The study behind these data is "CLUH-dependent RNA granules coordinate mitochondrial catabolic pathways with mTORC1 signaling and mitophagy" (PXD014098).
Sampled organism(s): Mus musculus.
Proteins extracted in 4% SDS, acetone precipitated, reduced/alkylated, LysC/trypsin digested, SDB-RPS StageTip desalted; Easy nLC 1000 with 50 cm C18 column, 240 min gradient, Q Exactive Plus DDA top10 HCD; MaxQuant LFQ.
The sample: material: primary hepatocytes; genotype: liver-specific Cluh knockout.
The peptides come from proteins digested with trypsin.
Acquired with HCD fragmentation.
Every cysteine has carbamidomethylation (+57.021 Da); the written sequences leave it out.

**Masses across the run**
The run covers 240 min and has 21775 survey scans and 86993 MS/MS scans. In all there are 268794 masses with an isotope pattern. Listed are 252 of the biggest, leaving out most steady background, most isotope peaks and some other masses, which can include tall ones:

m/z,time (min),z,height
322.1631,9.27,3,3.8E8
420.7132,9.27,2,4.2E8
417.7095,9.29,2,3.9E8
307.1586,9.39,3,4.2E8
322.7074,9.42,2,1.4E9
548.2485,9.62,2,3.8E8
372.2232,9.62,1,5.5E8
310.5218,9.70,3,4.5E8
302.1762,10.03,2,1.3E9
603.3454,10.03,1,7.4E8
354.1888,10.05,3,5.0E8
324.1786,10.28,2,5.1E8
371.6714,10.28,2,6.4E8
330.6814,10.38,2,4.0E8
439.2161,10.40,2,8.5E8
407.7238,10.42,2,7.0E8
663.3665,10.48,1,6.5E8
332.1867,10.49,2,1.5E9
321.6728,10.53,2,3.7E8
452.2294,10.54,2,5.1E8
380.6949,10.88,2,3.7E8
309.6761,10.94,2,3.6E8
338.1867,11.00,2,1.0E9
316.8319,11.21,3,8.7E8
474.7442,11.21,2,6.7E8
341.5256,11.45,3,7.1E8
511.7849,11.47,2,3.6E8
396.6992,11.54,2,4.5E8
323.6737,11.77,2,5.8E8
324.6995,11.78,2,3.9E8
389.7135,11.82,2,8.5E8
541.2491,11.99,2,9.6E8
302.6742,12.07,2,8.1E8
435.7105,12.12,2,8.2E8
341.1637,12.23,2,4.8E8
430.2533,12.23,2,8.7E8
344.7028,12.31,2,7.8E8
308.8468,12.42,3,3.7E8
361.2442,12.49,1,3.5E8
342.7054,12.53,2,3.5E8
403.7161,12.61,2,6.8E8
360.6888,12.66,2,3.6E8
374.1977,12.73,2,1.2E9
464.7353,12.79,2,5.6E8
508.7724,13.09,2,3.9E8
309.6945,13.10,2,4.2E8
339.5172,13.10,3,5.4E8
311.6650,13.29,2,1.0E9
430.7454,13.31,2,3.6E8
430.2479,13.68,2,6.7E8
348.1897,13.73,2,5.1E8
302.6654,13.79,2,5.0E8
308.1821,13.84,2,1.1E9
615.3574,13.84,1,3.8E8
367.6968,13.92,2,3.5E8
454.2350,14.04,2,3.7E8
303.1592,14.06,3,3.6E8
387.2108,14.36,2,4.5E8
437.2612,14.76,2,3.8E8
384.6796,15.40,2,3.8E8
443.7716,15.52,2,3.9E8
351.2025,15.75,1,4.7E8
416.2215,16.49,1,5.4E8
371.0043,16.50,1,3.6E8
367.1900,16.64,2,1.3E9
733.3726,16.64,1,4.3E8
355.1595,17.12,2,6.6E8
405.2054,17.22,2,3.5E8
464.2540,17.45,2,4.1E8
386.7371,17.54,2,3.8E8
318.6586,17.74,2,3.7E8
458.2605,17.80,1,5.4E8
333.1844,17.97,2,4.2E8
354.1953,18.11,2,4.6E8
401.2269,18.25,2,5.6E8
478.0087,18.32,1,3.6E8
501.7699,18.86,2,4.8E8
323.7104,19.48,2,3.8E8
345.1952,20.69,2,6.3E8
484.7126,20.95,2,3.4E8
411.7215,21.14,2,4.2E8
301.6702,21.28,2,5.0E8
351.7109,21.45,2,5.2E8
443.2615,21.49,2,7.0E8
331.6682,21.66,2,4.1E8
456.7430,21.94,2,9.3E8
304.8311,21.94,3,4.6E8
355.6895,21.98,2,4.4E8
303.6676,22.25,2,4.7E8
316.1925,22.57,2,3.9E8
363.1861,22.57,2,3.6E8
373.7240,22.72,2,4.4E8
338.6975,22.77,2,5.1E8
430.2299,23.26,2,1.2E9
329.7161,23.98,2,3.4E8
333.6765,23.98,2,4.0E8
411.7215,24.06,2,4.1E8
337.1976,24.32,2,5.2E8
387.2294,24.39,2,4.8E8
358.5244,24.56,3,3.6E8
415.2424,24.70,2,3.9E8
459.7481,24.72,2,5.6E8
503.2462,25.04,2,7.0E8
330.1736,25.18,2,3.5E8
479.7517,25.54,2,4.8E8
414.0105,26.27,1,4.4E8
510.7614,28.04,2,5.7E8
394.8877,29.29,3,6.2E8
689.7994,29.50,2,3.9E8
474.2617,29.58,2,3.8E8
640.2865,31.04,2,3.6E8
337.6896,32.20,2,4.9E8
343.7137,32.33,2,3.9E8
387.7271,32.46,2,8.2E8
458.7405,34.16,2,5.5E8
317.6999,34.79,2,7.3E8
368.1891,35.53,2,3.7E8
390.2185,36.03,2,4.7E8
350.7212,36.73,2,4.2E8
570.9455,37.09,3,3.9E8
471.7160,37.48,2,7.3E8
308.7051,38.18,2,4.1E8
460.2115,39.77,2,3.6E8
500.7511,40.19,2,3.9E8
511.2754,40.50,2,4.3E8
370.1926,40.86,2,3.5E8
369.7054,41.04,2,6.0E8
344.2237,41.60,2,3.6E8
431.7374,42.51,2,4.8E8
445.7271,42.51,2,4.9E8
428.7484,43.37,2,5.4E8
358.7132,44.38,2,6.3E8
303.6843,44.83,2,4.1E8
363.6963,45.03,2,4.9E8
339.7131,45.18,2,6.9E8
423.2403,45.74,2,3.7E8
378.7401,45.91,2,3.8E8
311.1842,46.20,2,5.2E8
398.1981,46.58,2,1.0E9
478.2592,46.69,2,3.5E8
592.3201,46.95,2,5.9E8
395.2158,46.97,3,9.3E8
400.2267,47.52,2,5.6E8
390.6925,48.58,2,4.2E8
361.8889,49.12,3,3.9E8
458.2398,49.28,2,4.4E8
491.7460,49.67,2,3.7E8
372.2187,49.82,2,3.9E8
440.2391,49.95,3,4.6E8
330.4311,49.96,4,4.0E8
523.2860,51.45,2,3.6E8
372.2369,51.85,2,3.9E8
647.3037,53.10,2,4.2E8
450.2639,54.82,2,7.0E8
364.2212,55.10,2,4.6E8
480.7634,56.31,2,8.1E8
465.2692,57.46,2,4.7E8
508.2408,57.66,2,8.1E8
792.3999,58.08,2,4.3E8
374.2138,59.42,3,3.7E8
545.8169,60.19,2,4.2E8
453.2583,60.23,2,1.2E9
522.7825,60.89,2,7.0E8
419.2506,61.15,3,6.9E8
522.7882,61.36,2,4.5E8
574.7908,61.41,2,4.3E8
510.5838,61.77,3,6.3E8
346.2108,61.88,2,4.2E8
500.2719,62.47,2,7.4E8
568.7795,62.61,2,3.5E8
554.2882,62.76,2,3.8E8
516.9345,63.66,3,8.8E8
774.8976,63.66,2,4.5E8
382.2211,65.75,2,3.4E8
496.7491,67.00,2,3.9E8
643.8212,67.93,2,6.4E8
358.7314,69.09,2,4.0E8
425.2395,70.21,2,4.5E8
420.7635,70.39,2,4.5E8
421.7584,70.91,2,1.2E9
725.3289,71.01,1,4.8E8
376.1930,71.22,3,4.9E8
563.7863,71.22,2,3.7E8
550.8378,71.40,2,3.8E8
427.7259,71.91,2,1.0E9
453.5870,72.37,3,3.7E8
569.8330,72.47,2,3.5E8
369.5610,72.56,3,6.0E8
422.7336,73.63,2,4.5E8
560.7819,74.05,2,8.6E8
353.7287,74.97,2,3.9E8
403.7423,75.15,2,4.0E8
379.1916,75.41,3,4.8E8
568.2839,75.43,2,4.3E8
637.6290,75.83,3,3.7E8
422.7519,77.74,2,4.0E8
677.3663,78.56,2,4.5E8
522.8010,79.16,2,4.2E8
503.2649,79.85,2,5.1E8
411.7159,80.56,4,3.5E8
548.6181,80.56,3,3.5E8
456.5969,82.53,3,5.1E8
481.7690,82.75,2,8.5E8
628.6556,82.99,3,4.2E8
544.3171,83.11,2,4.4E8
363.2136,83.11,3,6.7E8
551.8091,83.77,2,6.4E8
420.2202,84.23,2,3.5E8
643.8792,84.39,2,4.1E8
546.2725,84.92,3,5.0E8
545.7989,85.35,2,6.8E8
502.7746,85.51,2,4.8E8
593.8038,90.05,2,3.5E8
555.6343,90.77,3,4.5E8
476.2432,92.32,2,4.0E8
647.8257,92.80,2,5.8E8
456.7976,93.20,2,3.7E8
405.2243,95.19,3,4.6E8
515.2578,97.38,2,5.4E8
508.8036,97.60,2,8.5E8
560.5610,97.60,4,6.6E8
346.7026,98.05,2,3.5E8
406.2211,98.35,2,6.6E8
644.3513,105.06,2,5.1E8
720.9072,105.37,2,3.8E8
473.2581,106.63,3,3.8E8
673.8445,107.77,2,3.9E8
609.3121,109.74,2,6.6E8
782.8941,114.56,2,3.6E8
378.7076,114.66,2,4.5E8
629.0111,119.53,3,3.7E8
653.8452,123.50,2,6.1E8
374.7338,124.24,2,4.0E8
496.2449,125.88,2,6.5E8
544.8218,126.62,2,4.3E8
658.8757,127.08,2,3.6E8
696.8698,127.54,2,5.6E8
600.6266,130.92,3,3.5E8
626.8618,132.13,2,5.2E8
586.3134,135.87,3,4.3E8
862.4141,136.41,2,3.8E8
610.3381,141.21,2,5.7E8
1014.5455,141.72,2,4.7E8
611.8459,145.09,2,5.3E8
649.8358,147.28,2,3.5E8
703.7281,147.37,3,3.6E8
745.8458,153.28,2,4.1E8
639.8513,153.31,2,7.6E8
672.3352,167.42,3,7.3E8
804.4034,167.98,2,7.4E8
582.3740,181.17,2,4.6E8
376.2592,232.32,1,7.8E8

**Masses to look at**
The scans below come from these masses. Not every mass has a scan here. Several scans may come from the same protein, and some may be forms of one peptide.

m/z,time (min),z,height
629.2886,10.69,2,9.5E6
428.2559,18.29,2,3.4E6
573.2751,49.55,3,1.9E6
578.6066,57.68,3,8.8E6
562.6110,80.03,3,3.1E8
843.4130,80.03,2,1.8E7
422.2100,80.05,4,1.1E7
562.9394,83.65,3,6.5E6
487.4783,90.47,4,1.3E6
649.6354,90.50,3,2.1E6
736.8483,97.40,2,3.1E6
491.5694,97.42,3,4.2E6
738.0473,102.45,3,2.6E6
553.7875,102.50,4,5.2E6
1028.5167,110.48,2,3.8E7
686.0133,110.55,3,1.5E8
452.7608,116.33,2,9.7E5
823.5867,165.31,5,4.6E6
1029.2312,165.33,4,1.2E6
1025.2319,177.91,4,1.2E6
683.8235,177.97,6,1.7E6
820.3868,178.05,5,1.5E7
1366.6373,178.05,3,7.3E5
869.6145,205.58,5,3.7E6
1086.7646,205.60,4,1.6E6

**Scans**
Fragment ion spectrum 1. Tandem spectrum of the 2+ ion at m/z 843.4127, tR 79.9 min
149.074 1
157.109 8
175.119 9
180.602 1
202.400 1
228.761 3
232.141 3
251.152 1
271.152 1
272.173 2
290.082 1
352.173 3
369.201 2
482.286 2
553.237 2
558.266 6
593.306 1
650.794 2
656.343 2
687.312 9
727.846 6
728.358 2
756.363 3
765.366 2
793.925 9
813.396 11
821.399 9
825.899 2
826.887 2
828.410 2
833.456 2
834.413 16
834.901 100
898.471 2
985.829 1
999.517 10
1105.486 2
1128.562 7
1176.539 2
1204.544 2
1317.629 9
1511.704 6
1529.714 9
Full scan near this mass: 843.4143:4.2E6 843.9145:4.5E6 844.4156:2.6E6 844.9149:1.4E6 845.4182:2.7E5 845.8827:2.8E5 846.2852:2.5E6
Proposed peptides:
1. RNSAEETWMVIHGR [secure]
Source protein: Cytochrome b5 type B (Cyb5b, Q9CQX2)
Peaks accounted for: y1 175.119 | y2 232.141 | y3 369.201 | y4 482.286 | y7 898.471 | y8 999.517 | y9 1128.562 | y13 1529.714 | y13++ 765.366 | b2 271.152 | b5 558.266 | b6 687.312 | b9 1105.486 | b9++ 553.237 | b10 1204.544 | b11 1317.629 | b12++ 727.846 | b13 1511.704 | b13++ 756.363 | y1-H2O 157.109 | y3-NH3 352.173 | b11-NH3++ 650.794 | prec-H2O++ 834.413 | prec-NH3++ 834.901 | internal-IH 251.152

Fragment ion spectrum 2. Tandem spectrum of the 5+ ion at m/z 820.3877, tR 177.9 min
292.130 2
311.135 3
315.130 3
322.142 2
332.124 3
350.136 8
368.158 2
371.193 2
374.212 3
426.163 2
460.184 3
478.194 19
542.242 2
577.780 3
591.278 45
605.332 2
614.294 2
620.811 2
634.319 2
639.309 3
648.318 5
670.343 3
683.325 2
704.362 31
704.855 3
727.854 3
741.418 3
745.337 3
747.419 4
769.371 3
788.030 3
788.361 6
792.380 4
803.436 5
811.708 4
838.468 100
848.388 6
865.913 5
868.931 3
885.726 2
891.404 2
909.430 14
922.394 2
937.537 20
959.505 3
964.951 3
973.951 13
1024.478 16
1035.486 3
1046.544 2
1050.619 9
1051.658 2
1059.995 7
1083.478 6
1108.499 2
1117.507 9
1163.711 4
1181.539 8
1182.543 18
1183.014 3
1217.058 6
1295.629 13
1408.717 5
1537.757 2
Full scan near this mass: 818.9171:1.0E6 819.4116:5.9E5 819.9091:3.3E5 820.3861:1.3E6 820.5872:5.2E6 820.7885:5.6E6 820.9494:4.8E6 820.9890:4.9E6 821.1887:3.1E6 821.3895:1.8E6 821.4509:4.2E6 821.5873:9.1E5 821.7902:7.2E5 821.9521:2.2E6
Proposed peptides:
1. FLSEHPGGEEVLLEQAGADATESFEDVGHSPDAREMLK [secure]
Source protein: Cytochrome b5 type B (Cyb5b, Q9CQX2)
Peaks accounted for: y6 747.419 | y6++ 374.212 | y8 959.505 | y9 1046.544 | y11++ 620.811 | y12++ 670.343 | y13++ 727.854 | y14++ 792.380 | y15++ 865.913 | y16++ 909.430 | y17++ 973.951 | y18++ 1024.478 | y18+++ 683.325 | y19++ 1059.995 | y20++ 1117.507 | y20+++ 745.337 | y22++ 1181.539 | y22+++ 788.030 | y23++ 1217.058 | y23+++ 811.708 | b5 614.294 | b10 1083.478 | b10++ 542.242 | b11 1182.543 | b12 1295.629 | b12++ 648.318 | b13 1408.717 | b13++ 704.855 | b14 1537.757 | b16++ 868.931 | y17-H2O++ 964.951 | y20-H2O++ 1108.499 | b12-H2O++ 639.309 | internal-AGAD 315.130 | internal-LEQ 371.193 | y22+++ isotope 788.361

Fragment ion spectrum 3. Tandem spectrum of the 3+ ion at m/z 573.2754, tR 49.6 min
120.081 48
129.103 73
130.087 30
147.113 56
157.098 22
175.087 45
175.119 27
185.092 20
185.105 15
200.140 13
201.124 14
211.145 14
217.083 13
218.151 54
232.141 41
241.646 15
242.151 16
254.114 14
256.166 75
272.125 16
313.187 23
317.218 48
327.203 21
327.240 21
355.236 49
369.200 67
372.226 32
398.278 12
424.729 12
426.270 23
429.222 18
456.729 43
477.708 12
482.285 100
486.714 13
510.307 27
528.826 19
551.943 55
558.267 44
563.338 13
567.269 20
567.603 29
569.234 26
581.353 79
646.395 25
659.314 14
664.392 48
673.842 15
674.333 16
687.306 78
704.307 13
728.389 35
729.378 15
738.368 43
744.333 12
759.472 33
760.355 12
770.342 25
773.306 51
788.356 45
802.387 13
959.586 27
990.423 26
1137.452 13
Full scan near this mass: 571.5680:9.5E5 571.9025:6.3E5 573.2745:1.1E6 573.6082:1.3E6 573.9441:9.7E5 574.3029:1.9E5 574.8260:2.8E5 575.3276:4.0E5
Against scan 1, the neutral mass is about 31.99 Da heavier. Shared peaks include scan 1's b5, b6, y1, y2, y3 and y4. Shifted by that mass, divided by the ion's charge: that scan's b9++ to 569.234.
Proposed peptides:
1. RNSAEETW(+15.99)M(+15.99)VIHGR [probable]
Source protein: Cytochrome b5 type B (Cyb5b, Q9CQX2)
Peaks accounted for: y1 175.119 | y2 232.141 | y3 369.200 | y3++ 185.105 | y4 482.285 | y4++ 241.646 | y5 581.353 | y6 728.389 | b4 429.222 | b5 558.267 | b6 687.306 | b7 788.356 | b8 990.423 | b9++ 569.234 | y6-CH4SO 664.392 | b7-H2O 770.342 | b8-H2O++ 486.714 | a6 659.314 | a7 760.355 | prec-CH4SO+++ 551.943 | prec-H2O+++ 567.269 | prec-NH3+++ 567.603

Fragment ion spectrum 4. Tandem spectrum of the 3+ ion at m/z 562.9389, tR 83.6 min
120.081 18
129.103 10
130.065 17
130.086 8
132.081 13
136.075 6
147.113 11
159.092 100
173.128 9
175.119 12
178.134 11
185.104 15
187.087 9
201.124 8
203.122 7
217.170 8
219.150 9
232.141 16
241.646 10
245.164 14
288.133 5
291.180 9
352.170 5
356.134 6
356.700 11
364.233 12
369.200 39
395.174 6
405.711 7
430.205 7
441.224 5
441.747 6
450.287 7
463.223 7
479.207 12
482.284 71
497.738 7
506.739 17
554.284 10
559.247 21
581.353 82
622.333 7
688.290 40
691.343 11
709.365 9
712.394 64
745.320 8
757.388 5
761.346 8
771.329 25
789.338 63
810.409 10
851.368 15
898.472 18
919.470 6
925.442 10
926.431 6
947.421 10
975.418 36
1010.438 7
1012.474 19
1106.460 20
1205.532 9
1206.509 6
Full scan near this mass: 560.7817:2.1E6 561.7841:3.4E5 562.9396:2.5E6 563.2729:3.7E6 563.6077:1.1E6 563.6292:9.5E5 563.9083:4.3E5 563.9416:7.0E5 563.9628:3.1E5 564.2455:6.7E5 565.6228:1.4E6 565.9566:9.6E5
Compared with scan 1, the neutral mass is about 0.98 Da heavier. The peaks in common include that scan's y1, y2, y3, y4 and y7. Moved by the same mass: scan 1's b5 to 559.247, b6 to 688.290, b9 to 1106.460, b10 to 1205.532.
Proposed peptides:
1. RN(+0.98)SAEETWMVIHGR [probable]
Source protein: Cytochrome b5 type B (Cyb5b, Q9CQX2)
Peaks accounted for: y1 175.119 | y2 232.141 | y3 369.200 | y3++ 185.104 | y4 482.284 | y4++ 241.646 | y5 581.353 | y5++ 291.180 | y6 712.394 | y6++ 356.700 | y7 898.472 | b4 430.205 | b5 559.247 | b6 688.290 | b7 789.338 | b7++ 395.174 | b8 975.418 | b9 1106.460 | b10 1205.532 | y3-NH3 352.170 | y7-NH3++ 441.224 | b7-H2O 771.329 | b8-H2O++ 479.207 | a7 761.346 | a8 947.421 | internal-TW 288.133 | imm W 159.092

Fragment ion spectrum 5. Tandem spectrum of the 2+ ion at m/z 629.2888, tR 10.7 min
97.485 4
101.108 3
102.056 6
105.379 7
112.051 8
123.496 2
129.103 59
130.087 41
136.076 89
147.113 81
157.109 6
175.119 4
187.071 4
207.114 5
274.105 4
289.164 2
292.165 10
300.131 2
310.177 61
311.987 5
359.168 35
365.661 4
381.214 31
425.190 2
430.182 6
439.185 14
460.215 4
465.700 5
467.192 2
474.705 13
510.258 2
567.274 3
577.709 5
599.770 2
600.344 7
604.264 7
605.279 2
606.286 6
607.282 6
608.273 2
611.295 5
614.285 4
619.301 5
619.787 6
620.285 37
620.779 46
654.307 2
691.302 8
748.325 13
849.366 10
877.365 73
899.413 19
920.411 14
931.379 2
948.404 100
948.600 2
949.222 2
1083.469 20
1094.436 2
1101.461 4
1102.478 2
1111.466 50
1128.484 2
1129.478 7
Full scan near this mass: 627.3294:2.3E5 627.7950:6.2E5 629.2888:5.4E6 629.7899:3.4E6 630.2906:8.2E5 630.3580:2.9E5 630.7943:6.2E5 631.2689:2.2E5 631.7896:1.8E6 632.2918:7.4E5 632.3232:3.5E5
Proposed peptides:
1. RSDTGSSGEAYK [secure]
Source protein: Presenilin-associated rhomboid-like protein, mitochondrial (Parl, Q5XJY4)
Peaks accounted for: y1 147.113 | y2 310.177 | y3 381.214 | y4 510.258 | y5 567.274 | y6 654.307 | y9 899.413 | y11 1101.461 | b3 359.168 | b4 460.215 | b6 604.264 | b7 691.302 | b8 748.325 | b9 877.365 | b9++ 439.185 | b10 948.404 | b10++ 474.705 | b11 1111.466 | y1-H2O 129.103 | y1-NH3 130.087 | y2-H2O 292.165 | y11-H2O 1083.469 | b8-H2O++ 365.661 | b9-H2O++ 430.182 | b10-NH3 931.379 | b10-H2O++ 465.700 | b11-NH3 1094.436 | a9 849.366 | a10 920.411 | prec-H2O++ 620.285 | prec-NH3++ 620.779 | internal-GE 187.071 | internal-DTG 274.105 | imm K 101.108 | imm E 102.056 | imm Y 136.076

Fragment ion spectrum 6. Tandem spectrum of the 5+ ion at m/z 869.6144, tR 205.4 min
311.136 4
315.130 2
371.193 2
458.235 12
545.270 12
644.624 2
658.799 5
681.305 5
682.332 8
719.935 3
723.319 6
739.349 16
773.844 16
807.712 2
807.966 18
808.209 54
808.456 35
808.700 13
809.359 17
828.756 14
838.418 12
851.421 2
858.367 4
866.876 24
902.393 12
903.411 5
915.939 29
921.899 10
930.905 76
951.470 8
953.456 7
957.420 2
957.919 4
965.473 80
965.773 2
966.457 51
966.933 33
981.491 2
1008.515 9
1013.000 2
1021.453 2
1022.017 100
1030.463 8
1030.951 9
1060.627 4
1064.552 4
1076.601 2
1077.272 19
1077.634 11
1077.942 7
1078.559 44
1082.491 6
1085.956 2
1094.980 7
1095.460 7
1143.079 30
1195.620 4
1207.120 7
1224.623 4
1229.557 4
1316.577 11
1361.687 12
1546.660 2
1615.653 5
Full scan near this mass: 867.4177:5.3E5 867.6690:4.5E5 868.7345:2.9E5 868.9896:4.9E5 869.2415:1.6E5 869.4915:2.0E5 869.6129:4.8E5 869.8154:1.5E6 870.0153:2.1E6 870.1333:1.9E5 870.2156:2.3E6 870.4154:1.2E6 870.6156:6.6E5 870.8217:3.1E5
Proposed peptides:
1. VYDITRFLSEHPGGEEVLLEQAGADATESFEDVGHSPDAR [secure]
Source protein: Cytochrome b5 type B (Cyb5b, Q9CQX2)
Peaks accounted for: y4 458.235 | y5 545.270 | y6 682.332 | y7 739.349 | y8 838.418 | y9 953.456 | y10 1082.491 | y11 1229.557 | y12 1316.577 | y12++ 658.799 | y13++ 723.319 | y14 1546.660 | y14++ 773.844 | y15++ 809.359 | y16++ 866.876 | y17++ 902.393 | y18++ 930.905 | y19+++ 644.624 | y20++ 1030.463 | y21++ 1094.980 | b10 1224.623 | b11 1361.687 | b15++ 851.421 | b16++ 915.939 | b17++ 965.473 | b18++ 1022.017 | b19++ 1078.559 | b20++ 1143.079 | b21++ 1207.120 | b22+++ 828.756 | y16-NH3++ 858.367 | y18-H2O++ 921.899 | y19-H2O++ 957.420 | y19-NH3++ 957.919 | y20-H2O++ 1021.453 | y21-H2O++ 1085.956 | b18-H2O++ 1013.000 | internal-AGAD 315.130 | internal-LEQ 371.193

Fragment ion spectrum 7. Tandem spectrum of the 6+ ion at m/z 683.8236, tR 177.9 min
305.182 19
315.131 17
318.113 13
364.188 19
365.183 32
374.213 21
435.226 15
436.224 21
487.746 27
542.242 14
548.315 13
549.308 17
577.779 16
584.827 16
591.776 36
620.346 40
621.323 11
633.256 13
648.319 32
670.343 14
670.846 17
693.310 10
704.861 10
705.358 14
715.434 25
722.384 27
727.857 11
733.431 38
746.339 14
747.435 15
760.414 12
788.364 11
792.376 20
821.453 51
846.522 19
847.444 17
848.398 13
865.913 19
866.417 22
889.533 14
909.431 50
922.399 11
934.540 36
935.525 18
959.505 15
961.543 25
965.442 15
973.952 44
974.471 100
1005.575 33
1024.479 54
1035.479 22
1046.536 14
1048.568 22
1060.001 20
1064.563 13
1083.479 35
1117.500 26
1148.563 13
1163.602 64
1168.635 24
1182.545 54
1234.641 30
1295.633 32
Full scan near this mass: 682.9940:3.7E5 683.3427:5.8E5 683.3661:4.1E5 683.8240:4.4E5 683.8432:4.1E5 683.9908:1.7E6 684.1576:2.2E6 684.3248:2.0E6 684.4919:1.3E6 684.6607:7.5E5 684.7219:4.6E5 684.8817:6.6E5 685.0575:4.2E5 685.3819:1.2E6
The same neutral mass as scan 2, in a different charge state and at about the same time. The peaks in common include scan 2's y13++, y14++, y15++, y16++, y17++, y18++, y19++ and y20++.
Proposed peptides:
1. FLSEHPGGEEVLLEQAGADATESFEDVGHSPDAREMLK [probable]
Source protein: Cytochrome b5 type B (Cyb5b, Q9CQX2)
Peaks accounted for: y6++ 374.213 | y8 959.505 | y9 1046.536 | y12++ 670.343 | y13++ 727.857 | y14++ 792.376 | y15++ 865.913 | y16++ 909.431 | y17++ 973.952 | y18++ 1024.479 | y19++ 1060.001 | y20++ 1117.500 | b10 1083.479 | b10++ 542.242 | b11 1182.545 | b11++ 591.776 | b12 1295.633 | b12++ 648.319 | b13++ 704.861 | y17-NH3++ 965.442 | internal-AGAD 315.131 | y12++ isotope 670.846 | b13++ isotope 705.358 | y15++ isotope 866.417

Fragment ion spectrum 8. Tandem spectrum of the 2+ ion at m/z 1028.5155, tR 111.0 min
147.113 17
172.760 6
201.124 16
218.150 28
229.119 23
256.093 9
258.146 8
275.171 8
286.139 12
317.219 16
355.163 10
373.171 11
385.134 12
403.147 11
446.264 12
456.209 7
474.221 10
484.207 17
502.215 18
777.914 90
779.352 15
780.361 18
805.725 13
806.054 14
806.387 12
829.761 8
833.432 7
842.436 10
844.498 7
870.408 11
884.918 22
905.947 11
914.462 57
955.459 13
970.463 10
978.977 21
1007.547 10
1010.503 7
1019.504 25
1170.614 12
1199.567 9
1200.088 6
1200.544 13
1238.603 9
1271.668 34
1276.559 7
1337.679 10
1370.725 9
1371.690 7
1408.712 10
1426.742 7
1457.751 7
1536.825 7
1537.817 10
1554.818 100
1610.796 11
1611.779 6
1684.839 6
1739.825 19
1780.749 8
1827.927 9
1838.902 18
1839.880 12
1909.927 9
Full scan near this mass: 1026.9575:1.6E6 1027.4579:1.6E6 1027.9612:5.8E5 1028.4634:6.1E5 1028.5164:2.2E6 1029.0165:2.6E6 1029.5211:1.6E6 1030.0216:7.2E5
Proposed peptides:
1. VEGSEPSVTYYRLEEVAK [secure]
Source protein: Cytochrome b5 type B (Cyb5b, Q9CQX2)
Peaks accounted for: y1 147.113 | y2 218.150 | y3 317.219 | y4 446.264 | y7 844.498 | y8 1007.547 | y9 1170.614 | y10 1271.668 | y11 1370.725 | y12 1457.751 | y13 1554.818 | y13++ 777.914 | y14++ 842.436 | y16 1827.927 | y16++ 914.462 | y17++ 978.977 | b2 229.119 | b3 286.139 | b4 373.171 | b5 502.215 | b14 1610.796 | b15 1739.825 | b15++ 870.408 | b16 1838.902 | b17 1909.927 | b17++ 955.459 | y13-H2O 1536.825 | y13-NH3 1537.817 | y14-H2O++ 833.432 | y16-NH3++ 905.947 | y17-NH3++ 970.463 | b4-H2O 355.163 | b5-H2O 484.207 | a2 201.124 | a3 258.146 | a5 474.221 | prec-H2O++ 1019.504 | internal-EGSE 403.147

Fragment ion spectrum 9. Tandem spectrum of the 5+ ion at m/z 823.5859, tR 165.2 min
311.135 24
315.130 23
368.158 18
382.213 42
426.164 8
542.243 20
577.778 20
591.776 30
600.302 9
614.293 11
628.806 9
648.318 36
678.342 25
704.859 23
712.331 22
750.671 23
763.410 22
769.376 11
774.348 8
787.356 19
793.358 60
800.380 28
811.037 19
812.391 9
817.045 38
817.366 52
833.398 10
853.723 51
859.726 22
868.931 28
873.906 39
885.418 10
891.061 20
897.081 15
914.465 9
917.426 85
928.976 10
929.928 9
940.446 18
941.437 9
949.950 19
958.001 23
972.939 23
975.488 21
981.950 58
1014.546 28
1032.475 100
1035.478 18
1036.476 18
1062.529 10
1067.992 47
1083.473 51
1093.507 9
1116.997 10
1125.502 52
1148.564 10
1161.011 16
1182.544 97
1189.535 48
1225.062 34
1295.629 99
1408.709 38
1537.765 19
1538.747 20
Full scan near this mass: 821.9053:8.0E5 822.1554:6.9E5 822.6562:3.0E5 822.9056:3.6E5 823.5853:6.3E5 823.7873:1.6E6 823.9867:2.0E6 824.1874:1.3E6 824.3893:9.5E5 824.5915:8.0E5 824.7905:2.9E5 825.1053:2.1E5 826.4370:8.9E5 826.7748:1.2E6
Relative to scan 2, the neutral mass is about 15.99 Da heavier. The peaks in common include scan 2's b10++, b11, b12, b12++, b13, b13++, b14 and b16++. Moved by the same mass, divided by the ion's charge: scan 2's y6 to 763.410, y6++ to 382.213, y8 to 975.488, y9 to 1062.529, y11++ to 628.806.
Proposed peptides:
1. FLSEHPGGEEVLLEQAGADATESFEDVGHSPDAREM(+15.99)LK [secure]
Source protein: Cytochrome b5 type B (Cyb5b, Q9CQX2)
Peaks accounted for: y6 763.410 | y6++ 382.213 | y8 975.488 | y9 1062.529 | y10++ 600.302 | y11++ 628.806 | y12++ 678.342 | y14++ 800.380 | y15++ 873.906 | y16++ 917.426 | y17++ 981.950 | y18++ 1032.475 | y19++ 1067.992 | y19+++ 712.331 | y20++ 1125.502 | y20+++ 750.671 | y21++ 1161.011 | y21+++ 774.348 | y22++ 1189.535 | y22+++ 793.358 | y23++ 1225.062 | y23+++ 817.045 | y24+++ 859.726 | y26+++ 940.446 | b5 614.293 | b10 1083.473 | b10++ 542.243 | b11 1182.544 | b11++ 591.776 | b12 1295.629 | b12++ 648.318 | b13 1408.709 | b13++ 704.859 | b14 1537.765 | b14++ 769.376 | b15++ 833.398 | b16++ 868.931 | y17-CH4SO++ 949.950 | y17-H2O++ 972.939 | y20-CH4SO++ 1093.507 | y20-NH3++ 1116.997 | internal-AGAD 315.130

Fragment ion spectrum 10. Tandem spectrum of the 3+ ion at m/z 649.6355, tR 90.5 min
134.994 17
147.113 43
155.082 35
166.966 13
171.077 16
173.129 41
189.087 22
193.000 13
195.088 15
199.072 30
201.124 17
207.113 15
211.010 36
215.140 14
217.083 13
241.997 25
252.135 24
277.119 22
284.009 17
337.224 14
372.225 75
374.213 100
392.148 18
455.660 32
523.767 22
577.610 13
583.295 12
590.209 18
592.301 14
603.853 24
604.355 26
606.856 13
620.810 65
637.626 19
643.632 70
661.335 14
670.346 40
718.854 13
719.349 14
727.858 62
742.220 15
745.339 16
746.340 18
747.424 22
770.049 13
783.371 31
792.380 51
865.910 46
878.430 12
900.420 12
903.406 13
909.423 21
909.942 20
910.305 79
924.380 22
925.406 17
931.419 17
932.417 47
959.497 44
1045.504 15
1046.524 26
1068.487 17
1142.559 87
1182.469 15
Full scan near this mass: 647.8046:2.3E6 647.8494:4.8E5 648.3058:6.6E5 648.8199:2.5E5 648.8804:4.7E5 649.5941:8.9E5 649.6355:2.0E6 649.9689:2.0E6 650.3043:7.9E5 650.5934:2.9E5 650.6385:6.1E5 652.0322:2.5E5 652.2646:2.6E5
Relative to scan 7, this peptide measures about 2151.01 Da lighter. Recurring here: scan 7's y6++, y8, y9, y12++, y13++, y14++, y15++ and y16++.
Proposed peptides:
1. ESFEDVGHSPDAREMLK [secure]
Source protein: Cytochrome b5 type B (Cyb5b, Q9CQX2)
Peaks accounted for: y1 147.113 | y6 747.424 | y6++ 374.213 | y8 959.497 | y9 1046.524 | y9++ 523.767 | y10++ 592.301 | y11++ 620.810 | y12++ 670.346 | y13++ 727.858 | y14++ 792.380 | y15++ 865.910 | y15+++ 577.610 | y16++ 909.423 | b2 217.083 | y4-NH3++ 252.135 | y10-H2O++ 583.295 | y12-H2O++ 661.335 | y13-H2O++ 718.854 | y13-NH3++ 719.349 | y14-H2O++ 783.371 | y16-H2O++ 900.420 | b2-H2O 199.072 | b5-H2O 590.209 | b11-H2O 1182.469 | a2 189.087 | prec-H2O+++ 643.632 | internal-GH 195.088 | internal-FE 277.119 | internal-FED 392.148

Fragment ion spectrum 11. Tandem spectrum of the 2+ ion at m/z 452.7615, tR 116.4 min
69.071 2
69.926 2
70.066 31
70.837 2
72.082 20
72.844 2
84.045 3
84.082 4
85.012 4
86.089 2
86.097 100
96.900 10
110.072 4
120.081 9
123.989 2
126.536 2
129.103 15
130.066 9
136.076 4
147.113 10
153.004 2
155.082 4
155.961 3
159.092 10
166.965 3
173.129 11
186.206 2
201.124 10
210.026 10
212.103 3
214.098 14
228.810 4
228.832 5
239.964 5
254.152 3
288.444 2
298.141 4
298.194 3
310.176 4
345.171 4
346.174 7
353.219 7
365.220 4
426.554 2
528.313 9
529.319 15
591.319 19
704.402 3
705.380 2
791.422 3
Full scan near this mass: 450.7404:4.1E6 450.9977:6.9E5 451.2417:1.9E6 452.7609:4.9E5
Proposed peptides:
1. ISLPEAFK [favoured]
Source protein: Pre-rRNA-processing protein TSR1 homolog (Tsr1, Q5SWD9), if the peptide is right
Peaks accounted for: y1 147.113 | y3 365.220 | y5 591.319 | y6 704.402 | b2 201.124 | y1-H2O 129.103 | a2 173.129 | internal-PEA 298.141 | imm P 70.066 | imm E-H2O 84.045 | imm K-NH3 84.082 | imm L/I 86.097 | imm F 120.081

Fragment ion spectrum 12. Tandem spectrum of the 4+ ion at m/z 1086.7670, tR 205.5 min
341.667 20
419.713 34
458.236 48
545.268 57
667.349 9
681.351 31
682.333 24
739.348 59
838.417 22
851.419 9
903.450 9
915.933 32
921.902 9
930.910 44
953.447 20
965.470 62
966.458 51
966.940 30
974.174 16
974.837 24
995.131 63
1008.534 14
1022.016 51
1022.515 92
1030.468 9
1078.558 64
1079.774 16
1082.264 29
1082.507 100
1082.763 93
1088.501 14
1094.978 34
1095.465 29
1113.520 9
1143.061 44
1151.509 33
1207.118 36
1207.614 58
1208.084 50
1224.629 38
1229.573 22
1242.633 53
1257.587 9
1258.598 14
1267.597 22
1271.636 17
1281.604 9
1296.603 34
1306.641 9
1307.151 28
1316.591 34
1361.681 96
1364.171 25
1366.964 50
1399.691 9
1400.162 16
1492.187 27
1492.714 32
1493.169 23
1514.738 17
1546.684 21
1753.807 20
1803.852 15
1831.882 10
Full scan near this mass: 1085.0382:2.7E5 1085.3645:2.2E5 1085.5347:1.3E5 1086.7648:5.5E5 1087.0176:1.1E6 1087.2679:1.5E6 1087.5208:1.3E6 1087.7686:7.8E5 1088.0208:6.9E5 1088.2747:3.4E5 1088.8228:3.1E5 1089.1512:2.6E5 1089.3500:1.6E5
Same neutral mass as scan 6, in a different charge state and at about the same time. The peaks in common include that scan's y9, y10, y11, y12, y14, y18++, y20++ and y21++.
Proposed peptides:
1. VYDITRFLSEHPGGEEVLLEQAGADATESFEDVGHSPDAR [secure]
Source protein: Cytochrome b5 type B (Cyb5b, Q9CQX2)
Peaks accounted for: y4 458.236 | y5 545.268 | y6 682.333 | y6++ 341.667 | y7 739.348 | y8 838.417 | y8++ 419.713 | y9 953.447 | y10 1082.507 | y11 1229.573 | y12 1316.591 | y14 1546.684 | y18++ 930.910 | y20++ 1030.468 | y21++ 1094.978 | y22++ 1151.509 | y24++ 1257.587 | y29++ 1492.187 | y29+++ 995.131 | b8 1008.534 | b10 1224.629 | b11 1361.681 | b11++ 681.351 | b15++ 851.419 | b16++ 915.933 | b17++ 965.470 | b18++ 1022.016 | b19++ 1078.558 | b20++ 1143.061 | b21++ 1207.118 | b22++ 1242.633 | b24++ 1306.641 | b25++ 1364.171 | b26++ 1399.691 | b28++ 1514.738 | b32++ 1753.807 | b34++ 1831.882 | b38+++ 1366.964 | y18-H2O++ 921.902 | b10-NH3 1207.614 | prec-H2O++++ 1082.264 | b18++ isotope 1022.515 | b24++ isotope 1307.151

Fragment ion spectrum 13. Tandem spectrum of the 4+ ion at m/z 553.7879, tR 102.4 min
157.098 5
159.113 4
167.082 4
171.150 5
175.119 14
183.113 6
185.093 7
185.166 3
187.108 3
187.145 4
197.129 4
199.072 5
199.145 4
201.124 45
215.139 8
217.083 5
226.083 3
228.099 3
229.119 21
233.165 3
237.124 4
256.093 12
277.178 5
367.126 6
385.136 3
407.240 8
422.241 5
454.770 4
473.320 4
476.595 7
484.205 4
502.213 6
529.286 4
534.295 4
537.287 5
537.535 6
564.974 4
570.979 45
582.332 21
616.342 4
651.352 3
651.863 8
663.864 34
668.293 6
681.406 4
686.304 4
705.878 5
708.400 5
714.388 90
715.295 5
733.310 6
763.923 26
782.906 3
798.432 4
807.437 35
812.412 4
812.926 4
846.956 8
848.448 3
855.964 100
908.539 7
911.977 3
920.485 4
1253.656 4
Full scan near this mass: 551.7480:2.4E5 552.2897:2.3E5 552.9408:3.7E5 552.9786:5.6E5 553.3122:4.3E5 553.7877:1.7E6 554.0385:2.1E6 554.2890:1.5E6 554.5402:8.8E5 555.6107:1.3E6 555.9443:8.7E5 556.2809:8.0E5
Relative to scan 8, the neutral mass is about 156.11 Da heavier. The peaks in common include that scan's b2 and b5. Moved by the same mass, divided by the ion's charge: scan 8's y3 to 473.320 (y4 here), y13++ to 855.964 (y14++ here), y14++ to 920.485 (y15++ here).
Proposed peptides:
1. VEGSEPSVTYYRLEEVAKR [secure]
Source protein: Cytochrome b5 type B (Cyb5b, Q9CQX2)
Peaks accounted for: y1 175.119 | y4 473.320 | y9++ 582.332 | y10++ 663.864 | y11++ 714.388 | y11+++ 476.595 | y12++ 763.923 | y13++ 807.437 | y14++ 855.964 | y14+++ 570.979 | y15++ 920.485 | b2 229.119 | b5 502.213 | b7 686.304 | y11-NH3++ 705.878 | y13-H2O++ 798.432 | y14-H2O++ 846.956 | y15-NH3++ 911.977 | b5-H2O 484.205 | b7-H2O 668.293 | a2 201.124 | internal-PS-CO 157.098 | internal-SV-CO 159.113 | internal-PS-H2O 167.082 | internal-PS 185.093 | internal-SV 187.108 | internal-SE-H2O 199.072 | internal-SE 217.083

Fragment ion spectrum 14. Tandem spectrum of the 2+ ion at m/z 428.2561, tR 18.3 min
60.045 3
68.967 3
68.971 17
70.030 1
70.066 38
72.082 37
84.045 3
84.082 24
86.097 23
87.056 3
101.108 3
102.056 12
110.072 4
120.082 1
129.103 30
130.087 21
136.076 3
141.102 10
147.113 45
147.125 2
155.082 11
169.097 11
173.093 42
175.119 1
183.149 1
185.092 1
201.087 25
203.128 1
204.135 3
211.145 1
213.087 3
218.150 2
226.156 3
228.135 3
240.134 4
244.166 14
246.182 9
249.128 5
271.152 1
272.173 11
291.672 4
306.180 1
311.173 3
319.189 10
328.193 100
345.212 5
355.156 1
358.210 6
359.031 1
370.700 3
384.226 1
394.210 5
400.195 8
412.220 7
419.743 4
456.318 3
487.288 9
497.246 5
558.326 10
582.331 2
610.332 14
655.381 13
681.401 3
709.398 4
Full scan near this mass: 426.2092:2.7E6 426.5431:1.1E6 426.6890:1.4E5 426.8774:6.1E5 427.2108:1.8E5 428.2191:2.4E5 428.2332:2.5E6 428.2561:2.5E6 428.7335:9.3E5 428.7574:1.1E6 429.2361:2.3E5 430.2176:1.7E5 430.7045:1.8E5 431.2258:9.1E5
Proposed peptides:
1. NREPLVK [probable]
Source protein: Presenilin-associated rhomboid-like protein, mitochondrial (Parl, Q5XJY4)
Peaks accounted for: y1 147.113 | y2 246.182 | y4 456.318 | b2 271.152 | b3 400.195 | b4 497.246 | b4++ 249.128 | b5 610.332 | b6 709.398 | y1-H2O 129.103 | y1-NH3 130.087 | a1 87.056 | a6 681.401 | prec-NH3++ 419.743 | imm P 70.066 | imm V 72.082 | imm E-H2O 84.045 | imm K-NH3 84.082 | imm L/I 86.097 | imm K 101.108 | imm E 102.056
Probable second peptide in the scan: AEPAAATPK, 2+, precursor 428.23. Ions: b2 201.087 | y2 244.166 | y3 345.212 | y5 487.288 | y6 558.326 | y7 655.381

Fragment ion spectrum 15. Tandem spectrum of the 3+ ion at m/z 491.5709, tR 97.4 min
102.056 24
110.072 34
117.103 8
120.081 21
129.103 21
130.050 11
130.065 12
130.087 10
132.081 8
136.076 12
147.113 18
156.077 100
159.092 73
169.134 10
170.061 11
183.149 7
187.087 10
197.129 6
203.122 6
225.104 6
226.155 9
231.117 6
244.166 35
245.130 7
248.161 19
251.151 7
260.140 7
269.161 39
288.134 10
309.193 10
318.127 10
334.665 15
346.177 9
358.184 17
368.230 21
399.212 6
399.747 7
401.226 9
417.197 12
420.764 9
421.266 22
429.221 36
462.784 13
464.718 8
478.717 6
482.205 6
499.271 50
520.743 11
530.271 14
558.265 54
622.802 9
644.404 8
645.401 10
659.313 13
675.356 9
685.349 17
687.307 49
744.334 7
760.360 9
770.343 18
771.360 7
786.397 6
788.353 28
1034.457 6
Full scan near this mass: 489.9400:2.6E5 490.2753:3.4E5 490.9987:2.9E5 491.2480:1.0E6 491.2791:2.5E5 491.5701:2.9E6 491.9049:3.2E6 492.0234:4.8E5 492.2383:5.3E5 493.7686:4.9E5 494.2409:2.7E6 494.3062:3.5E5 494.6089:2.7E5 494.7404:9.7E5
Against scan 1, this peptide measures about 213.12 Da lighter. The peaks in common include scan 1's b5 and b6. Moved by the same mass: that scan's y3 to 156.077 (y1 here), y4 to 269.161 (y2 here), y7 to 685.349 (y5 here), y8 to 786.397 (y6 here).
Proposed peptides:
1. RNSAEETWMVIH [secure]
Source protein: Cytochrome b5 type B (Cyb5b, Q9CQX2)
Peaks accounted for: y1 156.077 | y2 269.161 | y3 368.230 | y4 499.271 | y5 685.349 | y6 786.397 | b3 358.184 | b4 429.221 | b5 558.265 | b6 687.307 | b7 788.353 | b11++ 659.313 | y2-H2O 251.151 | b7-H2O 770.343 | b8-H2O++ 478.717 | a4 401.226 | a5 530.271 | a7 760.360 | internal-MV-CO 203.122 | internal-MV 231.117 | internal-TW-CO 260.140 | internal-TW 288.134 | internal-WM 318.127 | internal-WMV 417.197 | imm E 102.056 | imm H 110.072 | imm W 159.092

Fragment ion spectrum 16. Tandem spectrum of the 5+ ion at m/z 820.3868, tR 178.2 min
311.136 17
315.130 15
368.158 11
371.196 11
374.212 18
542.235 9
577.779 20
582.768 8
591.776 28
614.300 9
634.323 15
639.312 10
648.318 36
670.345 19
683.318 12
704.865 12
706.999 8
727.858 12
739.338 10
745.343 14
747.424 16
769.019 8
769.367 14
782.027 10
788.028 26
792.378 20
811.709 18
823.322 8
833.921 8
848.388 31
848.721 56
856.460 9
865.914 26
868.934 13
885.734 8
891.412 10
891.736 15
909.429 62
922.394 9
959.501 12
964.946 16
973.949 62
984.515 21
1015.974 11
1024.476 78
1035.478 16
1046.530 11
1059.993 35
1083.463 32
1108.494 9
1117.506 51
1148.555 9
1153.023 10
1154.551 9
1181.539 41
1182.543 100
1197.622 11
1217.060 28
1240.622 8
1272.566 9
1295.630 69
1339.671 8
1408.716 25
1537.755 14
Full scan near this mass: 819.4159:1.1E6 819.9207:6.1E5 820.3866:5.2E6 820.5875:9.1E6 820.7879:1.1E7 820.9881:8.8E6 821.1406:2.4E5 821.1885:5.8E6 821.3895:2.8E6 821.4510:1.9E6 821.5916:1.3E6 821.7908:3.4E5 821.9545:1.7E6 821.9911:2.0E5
The same neutral mass as scan 7, in a different charge state and at about the same time. Recurring here: that scan's y13++, y14++, y15++, y16++, y17++, y18++, y19++ and y20++.
Proposed peptides:
1. FLSEHPGGEEVLLEQAGADATESFEDVGHSPDAREMLK [secure]
Source protein: Cytochrome b5 type B (Cyb5b, Q9CQX2)
Peaks accounted for: y6 747.424 | y6++ 374.212 | y8 959.501 | y9 1046.530 | y11 1240.622 | y12 1339.671 | y12++ 670.345 | y13++ 727.858 | y14++ 792.378 | y15++ 865.914 | y16++ 909.429 | y17++ 973.949 | y18++ 1024.476 | y18+++ 683.318 | y19++ 1059.993 | y19+++ 706.999 | y20++ 1117.506 | y20+++ 745.343 | y21++ 1153.023 | y21+++ 769.019 | y22++ 1181.539 | y22+++ 788.028 | y23++ 1217.060 | y23+++ 811.709 | b5 614.300 | b10++ 542.235 | b11 1182.543 | b11++ 591.776 | b12 1295.630 | b12++ 648.318 | b13 1408.716 | b13++ 704.865 | b14 1537.755 | b16++ 868.934 | y17-H2O++ 964.946 | y20-H2O++ 1108.494 | y24-NH3++ 1272.566 | b11-H2O++ 582.768 | b12-H2O++ 639.312 | a11 1154.551 | internal-AGAD 315.130 | internal-LEQ 371.196

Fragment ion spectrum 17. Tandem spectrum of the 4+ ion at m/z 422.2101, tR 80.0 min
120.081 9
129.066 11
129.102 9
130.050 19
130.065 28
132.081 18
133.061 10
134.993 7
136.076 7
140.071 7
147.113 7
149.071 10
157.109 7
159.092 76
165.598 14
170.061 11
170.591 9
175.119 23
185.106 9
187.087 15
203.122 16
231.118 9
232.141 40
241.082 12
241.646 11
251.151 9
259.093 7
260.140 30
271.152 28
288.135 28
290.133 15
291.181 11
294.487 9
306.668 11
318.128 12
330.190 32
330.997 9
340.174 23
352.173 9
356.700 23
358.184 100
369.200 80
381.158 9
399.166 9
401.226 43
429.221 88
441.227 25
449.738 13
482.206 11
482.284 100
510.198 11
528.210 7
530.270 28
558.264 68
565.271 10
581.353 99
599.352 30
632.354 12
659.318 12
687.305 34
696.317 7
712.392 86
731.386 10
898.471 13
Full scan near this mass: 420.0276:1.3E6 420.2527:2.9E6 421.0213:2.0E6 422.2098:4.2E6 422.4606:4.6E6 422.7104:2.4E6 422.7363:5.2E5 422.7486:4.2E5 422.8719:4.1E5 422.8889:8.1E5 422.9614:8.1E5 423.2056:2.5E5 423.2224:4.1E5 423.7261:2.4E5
The same neutral mass as scan 1, in a different charge state and at about the same time. The peaks in common include that scan's b2, b5, b6, y1, y2, y3, y4 and y7.
Proposed peptides:
1. RNSAEETWMVIHGR [secure]
Source protein: Cytochrome b5 type B (Cyb5b, Q9CQX2)
Peaks accounted for: y1 175.119 | y2 232.141 | y3 369.200 | y3++ 185.106 | y4 482.284 | y4++ 241.646 | y5 581.353 | y5++ 291.181 | y6 712.392 | y6++ 356.700 | y7 898.471 | y7++ 449.738 | b2 271.152 | b3 358.184 | b4 429.221 | b5 558.264 | b6 687.305 | b11++ 659.318 | y1-H2O 157.109 | y3-NH3 352.173 | y7-NH3++ 441.227 | b3-H2O 340.174 | b3-H2O++ 170.591 | a3 330.190 | a4 401.226 | a5 530.270 | internal-MV-CO 203.122 | internal-MV 231.118 | internal-EE-H2O 241.082 | internal-IH 251.151 | internal-EE 259.093 | internal-TW-CO 260.140 | internal-TW 288.135 | internal-WM-CO 290.133 | internal-WM 318.128 | imm W 159.092

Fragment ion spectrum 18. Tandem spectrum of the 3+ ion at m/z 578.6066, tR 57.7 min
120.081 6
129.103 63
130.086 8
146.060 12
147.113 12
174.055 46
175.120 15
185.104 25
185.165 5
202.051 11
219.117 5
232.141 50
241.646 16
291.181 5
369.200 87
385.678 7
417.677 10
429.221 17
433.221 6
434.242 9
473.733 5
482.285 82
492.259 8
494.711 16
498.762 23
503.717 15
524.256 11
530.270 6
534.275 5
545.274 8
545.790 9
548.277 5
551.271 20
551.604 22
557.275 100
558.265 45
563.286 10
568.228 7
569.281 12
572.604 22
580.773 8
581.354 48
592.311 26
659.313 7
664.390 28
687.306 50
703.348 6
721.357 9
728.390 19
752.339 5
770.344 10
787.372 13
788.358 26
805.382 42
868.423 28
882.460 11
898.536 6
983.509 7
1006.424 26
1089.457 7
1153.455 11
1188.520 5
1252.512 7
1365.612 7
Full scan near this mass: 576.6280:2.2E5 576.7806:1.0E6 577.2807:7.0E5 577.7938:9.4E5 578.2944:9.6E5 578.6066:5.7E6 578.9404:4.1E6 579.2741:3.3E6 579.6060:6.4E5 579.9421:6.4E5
Relative to scan 3, the neutral mass is about 15.99 Da heavier. Recurring here: that scan's y1, y2, y3, y3++, y4, y4++, y5 and y6. Shifted by that mass: scan 3's b8 to 1006.424.
Proposed peptides:
1. RNSAEETW(+31.99)M(+15.99)VIHGR [probable]
Source protein: Cytochrome b5 type B (Cyb5b, Q9CQX2)
Peaks accounted for: y1 175.120 | y2 232.141 | y3 369.200 | y3++ 185.104 | y4 482.285 | y4++ 241.646 | y5 581.354 | y5++ 291.181 | y6 728.390 | y7++ 473.733 | y8++ 524.256 | b4 429.221 | b5 558.265 | b6 687.306 | b7 788.358 | b8 1006.424 | b8++ 503.717 | b9 1153.455 | b11 1365.612 | y6-CH4SO 664.390 | y7-CH4SO 882.460 | y8-CH4SO 983.509 | y8-CH4SO++ 492.259 | b7-H2O 770.344 | b7-H2O++ 385.678 | b8-H2O++ 494.711 | b9-CH4SO 1089.457 | b9-H2O++ 568.228 | a5 530.270 | a6 659.313 | prec-CH4SO+++ 557.275 | prec-H2O+++ 572.604

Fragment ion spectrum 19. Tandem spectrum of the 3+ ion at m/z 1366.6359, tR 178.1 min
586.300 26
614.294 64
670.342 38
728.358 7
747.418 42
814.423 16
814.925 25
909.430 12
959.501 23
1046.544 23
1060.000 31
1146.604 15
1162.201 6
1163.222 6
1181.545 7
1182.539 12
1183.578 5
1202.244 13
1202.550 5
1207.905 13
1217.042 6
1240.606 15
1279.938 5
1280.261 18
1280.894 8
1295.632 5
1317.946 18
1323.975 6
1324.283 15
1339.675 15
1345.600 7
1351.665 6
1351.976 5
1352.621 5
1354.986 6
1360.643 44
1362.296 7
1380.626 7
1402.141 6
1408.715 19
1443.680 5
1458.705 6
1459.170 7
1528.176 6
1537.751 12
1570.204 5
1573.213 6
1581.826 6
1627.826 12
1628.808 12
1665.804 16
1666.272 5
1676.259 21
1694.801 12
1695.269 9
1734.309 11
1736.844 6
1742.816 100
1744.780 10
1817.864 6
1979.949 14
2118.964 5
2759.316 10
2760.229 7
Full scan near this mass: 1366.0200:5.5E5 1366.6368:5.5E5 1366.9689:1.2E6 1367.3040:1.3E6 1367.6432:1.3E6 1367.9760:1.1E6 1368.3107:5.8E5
Same neutral mass as scan 16, in a different charge state and at about the same time. The peaks in common include that scan's y9, y11, y12, y12++, y16++, y19++, y22++ and y23++.
Proposed peptides:
1. FLSEHPGGEEVLLEQAGADATESFEDVGHSPDAREMLK [probable]
Source protein: Cytochrome b5 type B (Cyb5b, Q9CQX2)
Peaks accounted for: y6 747.418 | y8 959.501 | y9 1046.544 | y10 1183.578 | y11 1240.606 | y12 1339.675 | y12++ 670.342 | y16 1817.864 | y16++ 909.430 | y19 2118.964 | y19++ 1060.000 | y22++ 1181.545 | y23++ 1217.042 | y25++ 1345.600 | y26++ 1402.141 | y27++ 1458.705 | y33++ 1742.816 | b5 614.294 | b11 1182.539 | b12 1295.632 | b13 1408.715 | b14 1537.751 | b15 1665.804 | b16 1736.844 | b19 1979.949 | b30++ 1570.204 | b32++ 1676.259 | y33-NH3++ 1734.309 | a5 586.300 | prec-H2O+++ 1360.643

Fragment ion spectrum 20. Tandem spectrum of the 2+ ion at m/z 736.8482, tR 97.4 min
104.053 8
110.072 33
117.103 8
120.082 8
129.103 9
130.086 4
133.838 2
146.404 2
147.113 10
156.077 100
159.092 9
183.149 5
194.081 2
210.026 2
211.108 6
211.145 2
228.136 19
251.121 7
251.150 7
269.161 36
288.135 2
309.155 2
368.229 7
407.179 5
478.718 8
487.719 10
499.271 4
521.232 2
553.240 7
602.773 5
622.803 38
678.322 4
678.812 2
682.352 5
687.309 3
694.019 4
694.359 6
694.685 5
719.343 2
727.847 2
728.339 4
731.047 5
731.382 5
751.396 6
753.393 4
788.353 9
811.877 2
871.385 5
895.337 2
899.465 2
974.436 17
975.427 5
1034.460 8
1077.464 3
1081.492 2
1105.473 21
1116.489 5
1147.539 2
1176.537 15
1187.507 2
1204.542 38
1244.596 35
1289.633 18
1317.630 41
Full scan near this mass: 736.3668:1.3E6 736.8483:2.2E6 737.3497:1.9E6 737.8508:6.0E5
The same neutral mass as scan 15, at another charge and at about the same time. Recurring here: that scan's b6, b7, y1, y2, y3 and y4.
Proposed peptides:
1. RNSAEETWMVIH [probable]
Source protein: Cytochrome b5 type B (Cyb5b, Q9CQX2)
Peaks accounted for: y1 156.077 | y2 269.161 | y3 368.229 | y4 499.271 | b6 687.309 | b7 788.353 | b8 974.436 | b8++ 487.719 | b9 1105.473 | b9++ 553.240 | b10 1204.542 | b10++ 602.773 | b11 1317.630 | y2-H2O 251.150 | b8-H2O++ 478.718 | b10-NH3 1187.507 | a11 1289.633 | prec-H2O++ 727.847 | prec-NH3++ 728.339 | internal-TW 288.135 | imm M 104.053 | imm H 110.072 | imm W 159.092

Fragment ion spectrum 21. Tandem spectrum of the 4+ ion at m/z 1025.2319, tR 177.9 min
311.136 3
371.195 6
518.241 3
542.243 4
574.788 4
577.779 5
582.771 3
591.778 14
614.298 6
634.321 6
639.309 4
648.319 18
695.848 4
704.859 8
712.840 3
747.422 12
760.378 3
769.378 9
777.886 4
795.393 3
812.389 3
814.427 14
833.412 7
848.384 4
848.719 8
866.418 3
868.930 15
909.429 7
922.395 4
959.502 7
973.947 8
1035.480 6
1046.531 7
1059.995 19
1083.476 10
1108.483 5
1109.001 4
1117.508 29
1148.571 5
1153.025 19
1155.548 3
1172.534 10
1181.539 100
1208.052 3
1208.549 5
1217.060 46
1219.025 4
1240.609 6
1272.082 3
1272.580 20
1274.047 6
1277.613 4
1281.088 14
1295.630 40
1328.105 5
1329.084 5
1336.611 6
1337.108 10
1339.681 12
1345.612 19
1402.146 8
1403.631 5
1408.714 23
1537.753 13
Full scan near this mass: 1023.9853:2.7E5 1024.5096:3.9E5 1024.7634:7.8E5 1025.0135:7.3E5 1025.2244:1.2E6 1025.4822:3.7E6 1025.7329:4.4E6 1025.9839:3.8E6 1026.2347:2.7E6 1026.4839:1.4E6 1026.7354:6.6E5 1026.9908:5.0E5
The same neutral mass as scan 7, in a different charge state and at about the same time. Shared peaks include that scan's b12++, b13++, y8, y9, y16++, y17++, y19++ and y20++.
Proposed peptides:
1. FLSEHPGGEEVLLEQAGADATESFEDVGHSPDAREMLK [probable]
Source protein: Cytochrome b5 type B (Cyb5b, Q9CQX2)
Peaks accounted for: y6 747.422 | y8 959.502 | y9 1046.531 | y11 1240.609 | y12 1339.681 | y16++ 909.429 | y17++ 973.947 | y19++ 1059.995 | y20++ 1117.508 | y21++ 1153.025 | y22++ 1181.539 | y23++ 1217.060 | y24++ 1281.088 | y25++ 1345.612 | y26++ 1402.146 | b5 614.298 | b10 1083.476 | b10++ 542.243 | b11++ 591.778 | b12 1295.630 | b12++ 648.319 | b13 1408.714 | b13++ 704.859 | b14 1537.753 | b14++ 769.378 | b15++ 833.412 | b16++ 868.930 | y20-NH3++ 1109.001 | y22-H2O++ 1172.534 | y23-H2O++ 1208.052 | y23-NH3++ 1208.549 | y24-H2O++ 1272.082 | y24-NH3++ 1272.580 | y25-H2O++ 1336.611 | y25-NH3++ 1337.108 | b11-H2O++ 582.771 | b12-H2O 1277.613 | b12-H2O++ 639.309 | b13-H2O++ 695.848 | b14-H2O++ 760.378 | internal-LEQ 371.195

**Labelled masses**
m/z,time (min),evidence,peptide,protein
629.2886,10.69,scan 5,RSDTGSSGEAYK,Parl
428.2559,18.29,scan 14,NREPLVK,Parl
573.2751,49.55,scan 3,RNSAEETW(+15.99)M(+15.99)VIHGR,Cyb5b
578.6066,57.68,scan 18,RNSAEETW(+31.99)M(+15.99)VIHGR,Cyb5b
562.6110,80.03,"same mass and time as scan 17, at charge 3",RNSAEETWMVIHGR,Cyb5b
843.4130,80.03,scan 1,RNSAEETWMVIHGR,Cyb5b
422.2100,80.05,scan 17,RNSAEETWMVIHGR,Cyb5b
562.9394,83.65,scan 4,RN(+0.98)SAEETWMVIHGR,Cyb5b
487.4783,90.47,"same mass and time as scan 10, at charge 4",ESFEDVGHSPDAREMLK,Cyb5b
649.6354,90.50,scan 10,ESFEDVGHSPDAREMLK,Cyb5b
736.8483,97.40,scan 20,RNSAEETWMVIH,Cyb5b
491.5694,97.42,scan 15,RNSAEETWMVIH,Cyb5b
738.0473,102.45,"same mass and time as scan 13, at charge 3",VEGSEPSVTYYRLEEVAKR,Cyb5b
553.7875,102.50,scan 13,VEGSEPSVTYYRLEEVAKR,Cyb5b
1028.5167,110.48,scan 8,VEGSEPSVTYYRLEEVAK,Cyb5b
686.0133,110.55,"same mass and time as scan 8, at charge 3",VEGSEPSVTYYRLEEVAK,Cyb5b
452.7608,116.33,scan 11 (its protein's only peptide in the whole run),ISLPEAFK (uncertain),"Tsr1, if the peptide is right (rests on one peptide)"
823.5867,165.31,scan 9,FLSEHPGGEEVLLEQAGADATESFEDVGHSPDAREM(+15.99)LK,Cyb5b
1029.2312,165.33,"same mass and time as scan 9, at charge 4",FLSEHPGGEEVLLEQAGADATESFEDVGHSPDAREM(+15.99)LK,Cyb5b
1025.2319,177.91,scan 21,FLSEHPGGEEVLLEQAGADATESFEDVGHSPDAREMLK,Cyb5b
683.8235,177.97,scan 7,FLSEHPGGEEVLLEQAGADATESFEDVGHSPDAREMLK,Cyb5b
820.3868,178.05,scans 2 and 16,FLSEHPGGEEVLLEQAGADATESFEDVGHSPDAREMLK,Cyb5b
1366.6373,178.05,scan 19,FLSEHPGGEEVLLEQAGADATESFEDVGHSPDAREMLK,Cyb5b
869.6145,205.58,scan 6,VYDITRFLSEHPGGEEVLLEQAGADATESFEDVGHSPDAR,Cyb5b
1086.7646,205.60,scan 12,VYDITRFLSEHPGGEEVLLEQAGADATESFEDVGHSPDAR,Cyb5b

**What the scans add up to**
- Scans 1, 2, 3, 4, 6, 7, 8, 9, 10, 12, 13, 15, 16, 17, 18, 19, 20 and 21: 7 peptides of Cytochrome b5 type B (Cyb5b, Q9CQX2). These scans cover residues 13-88 of its 146 residues.
- Scans 5 and 14: 2 peptides of Presenilin-associated rhomboid-like protein, mitochondrial (Parl, Q5XJY4). These scans cover residues 62-73 and 354-360 of its 377 residues.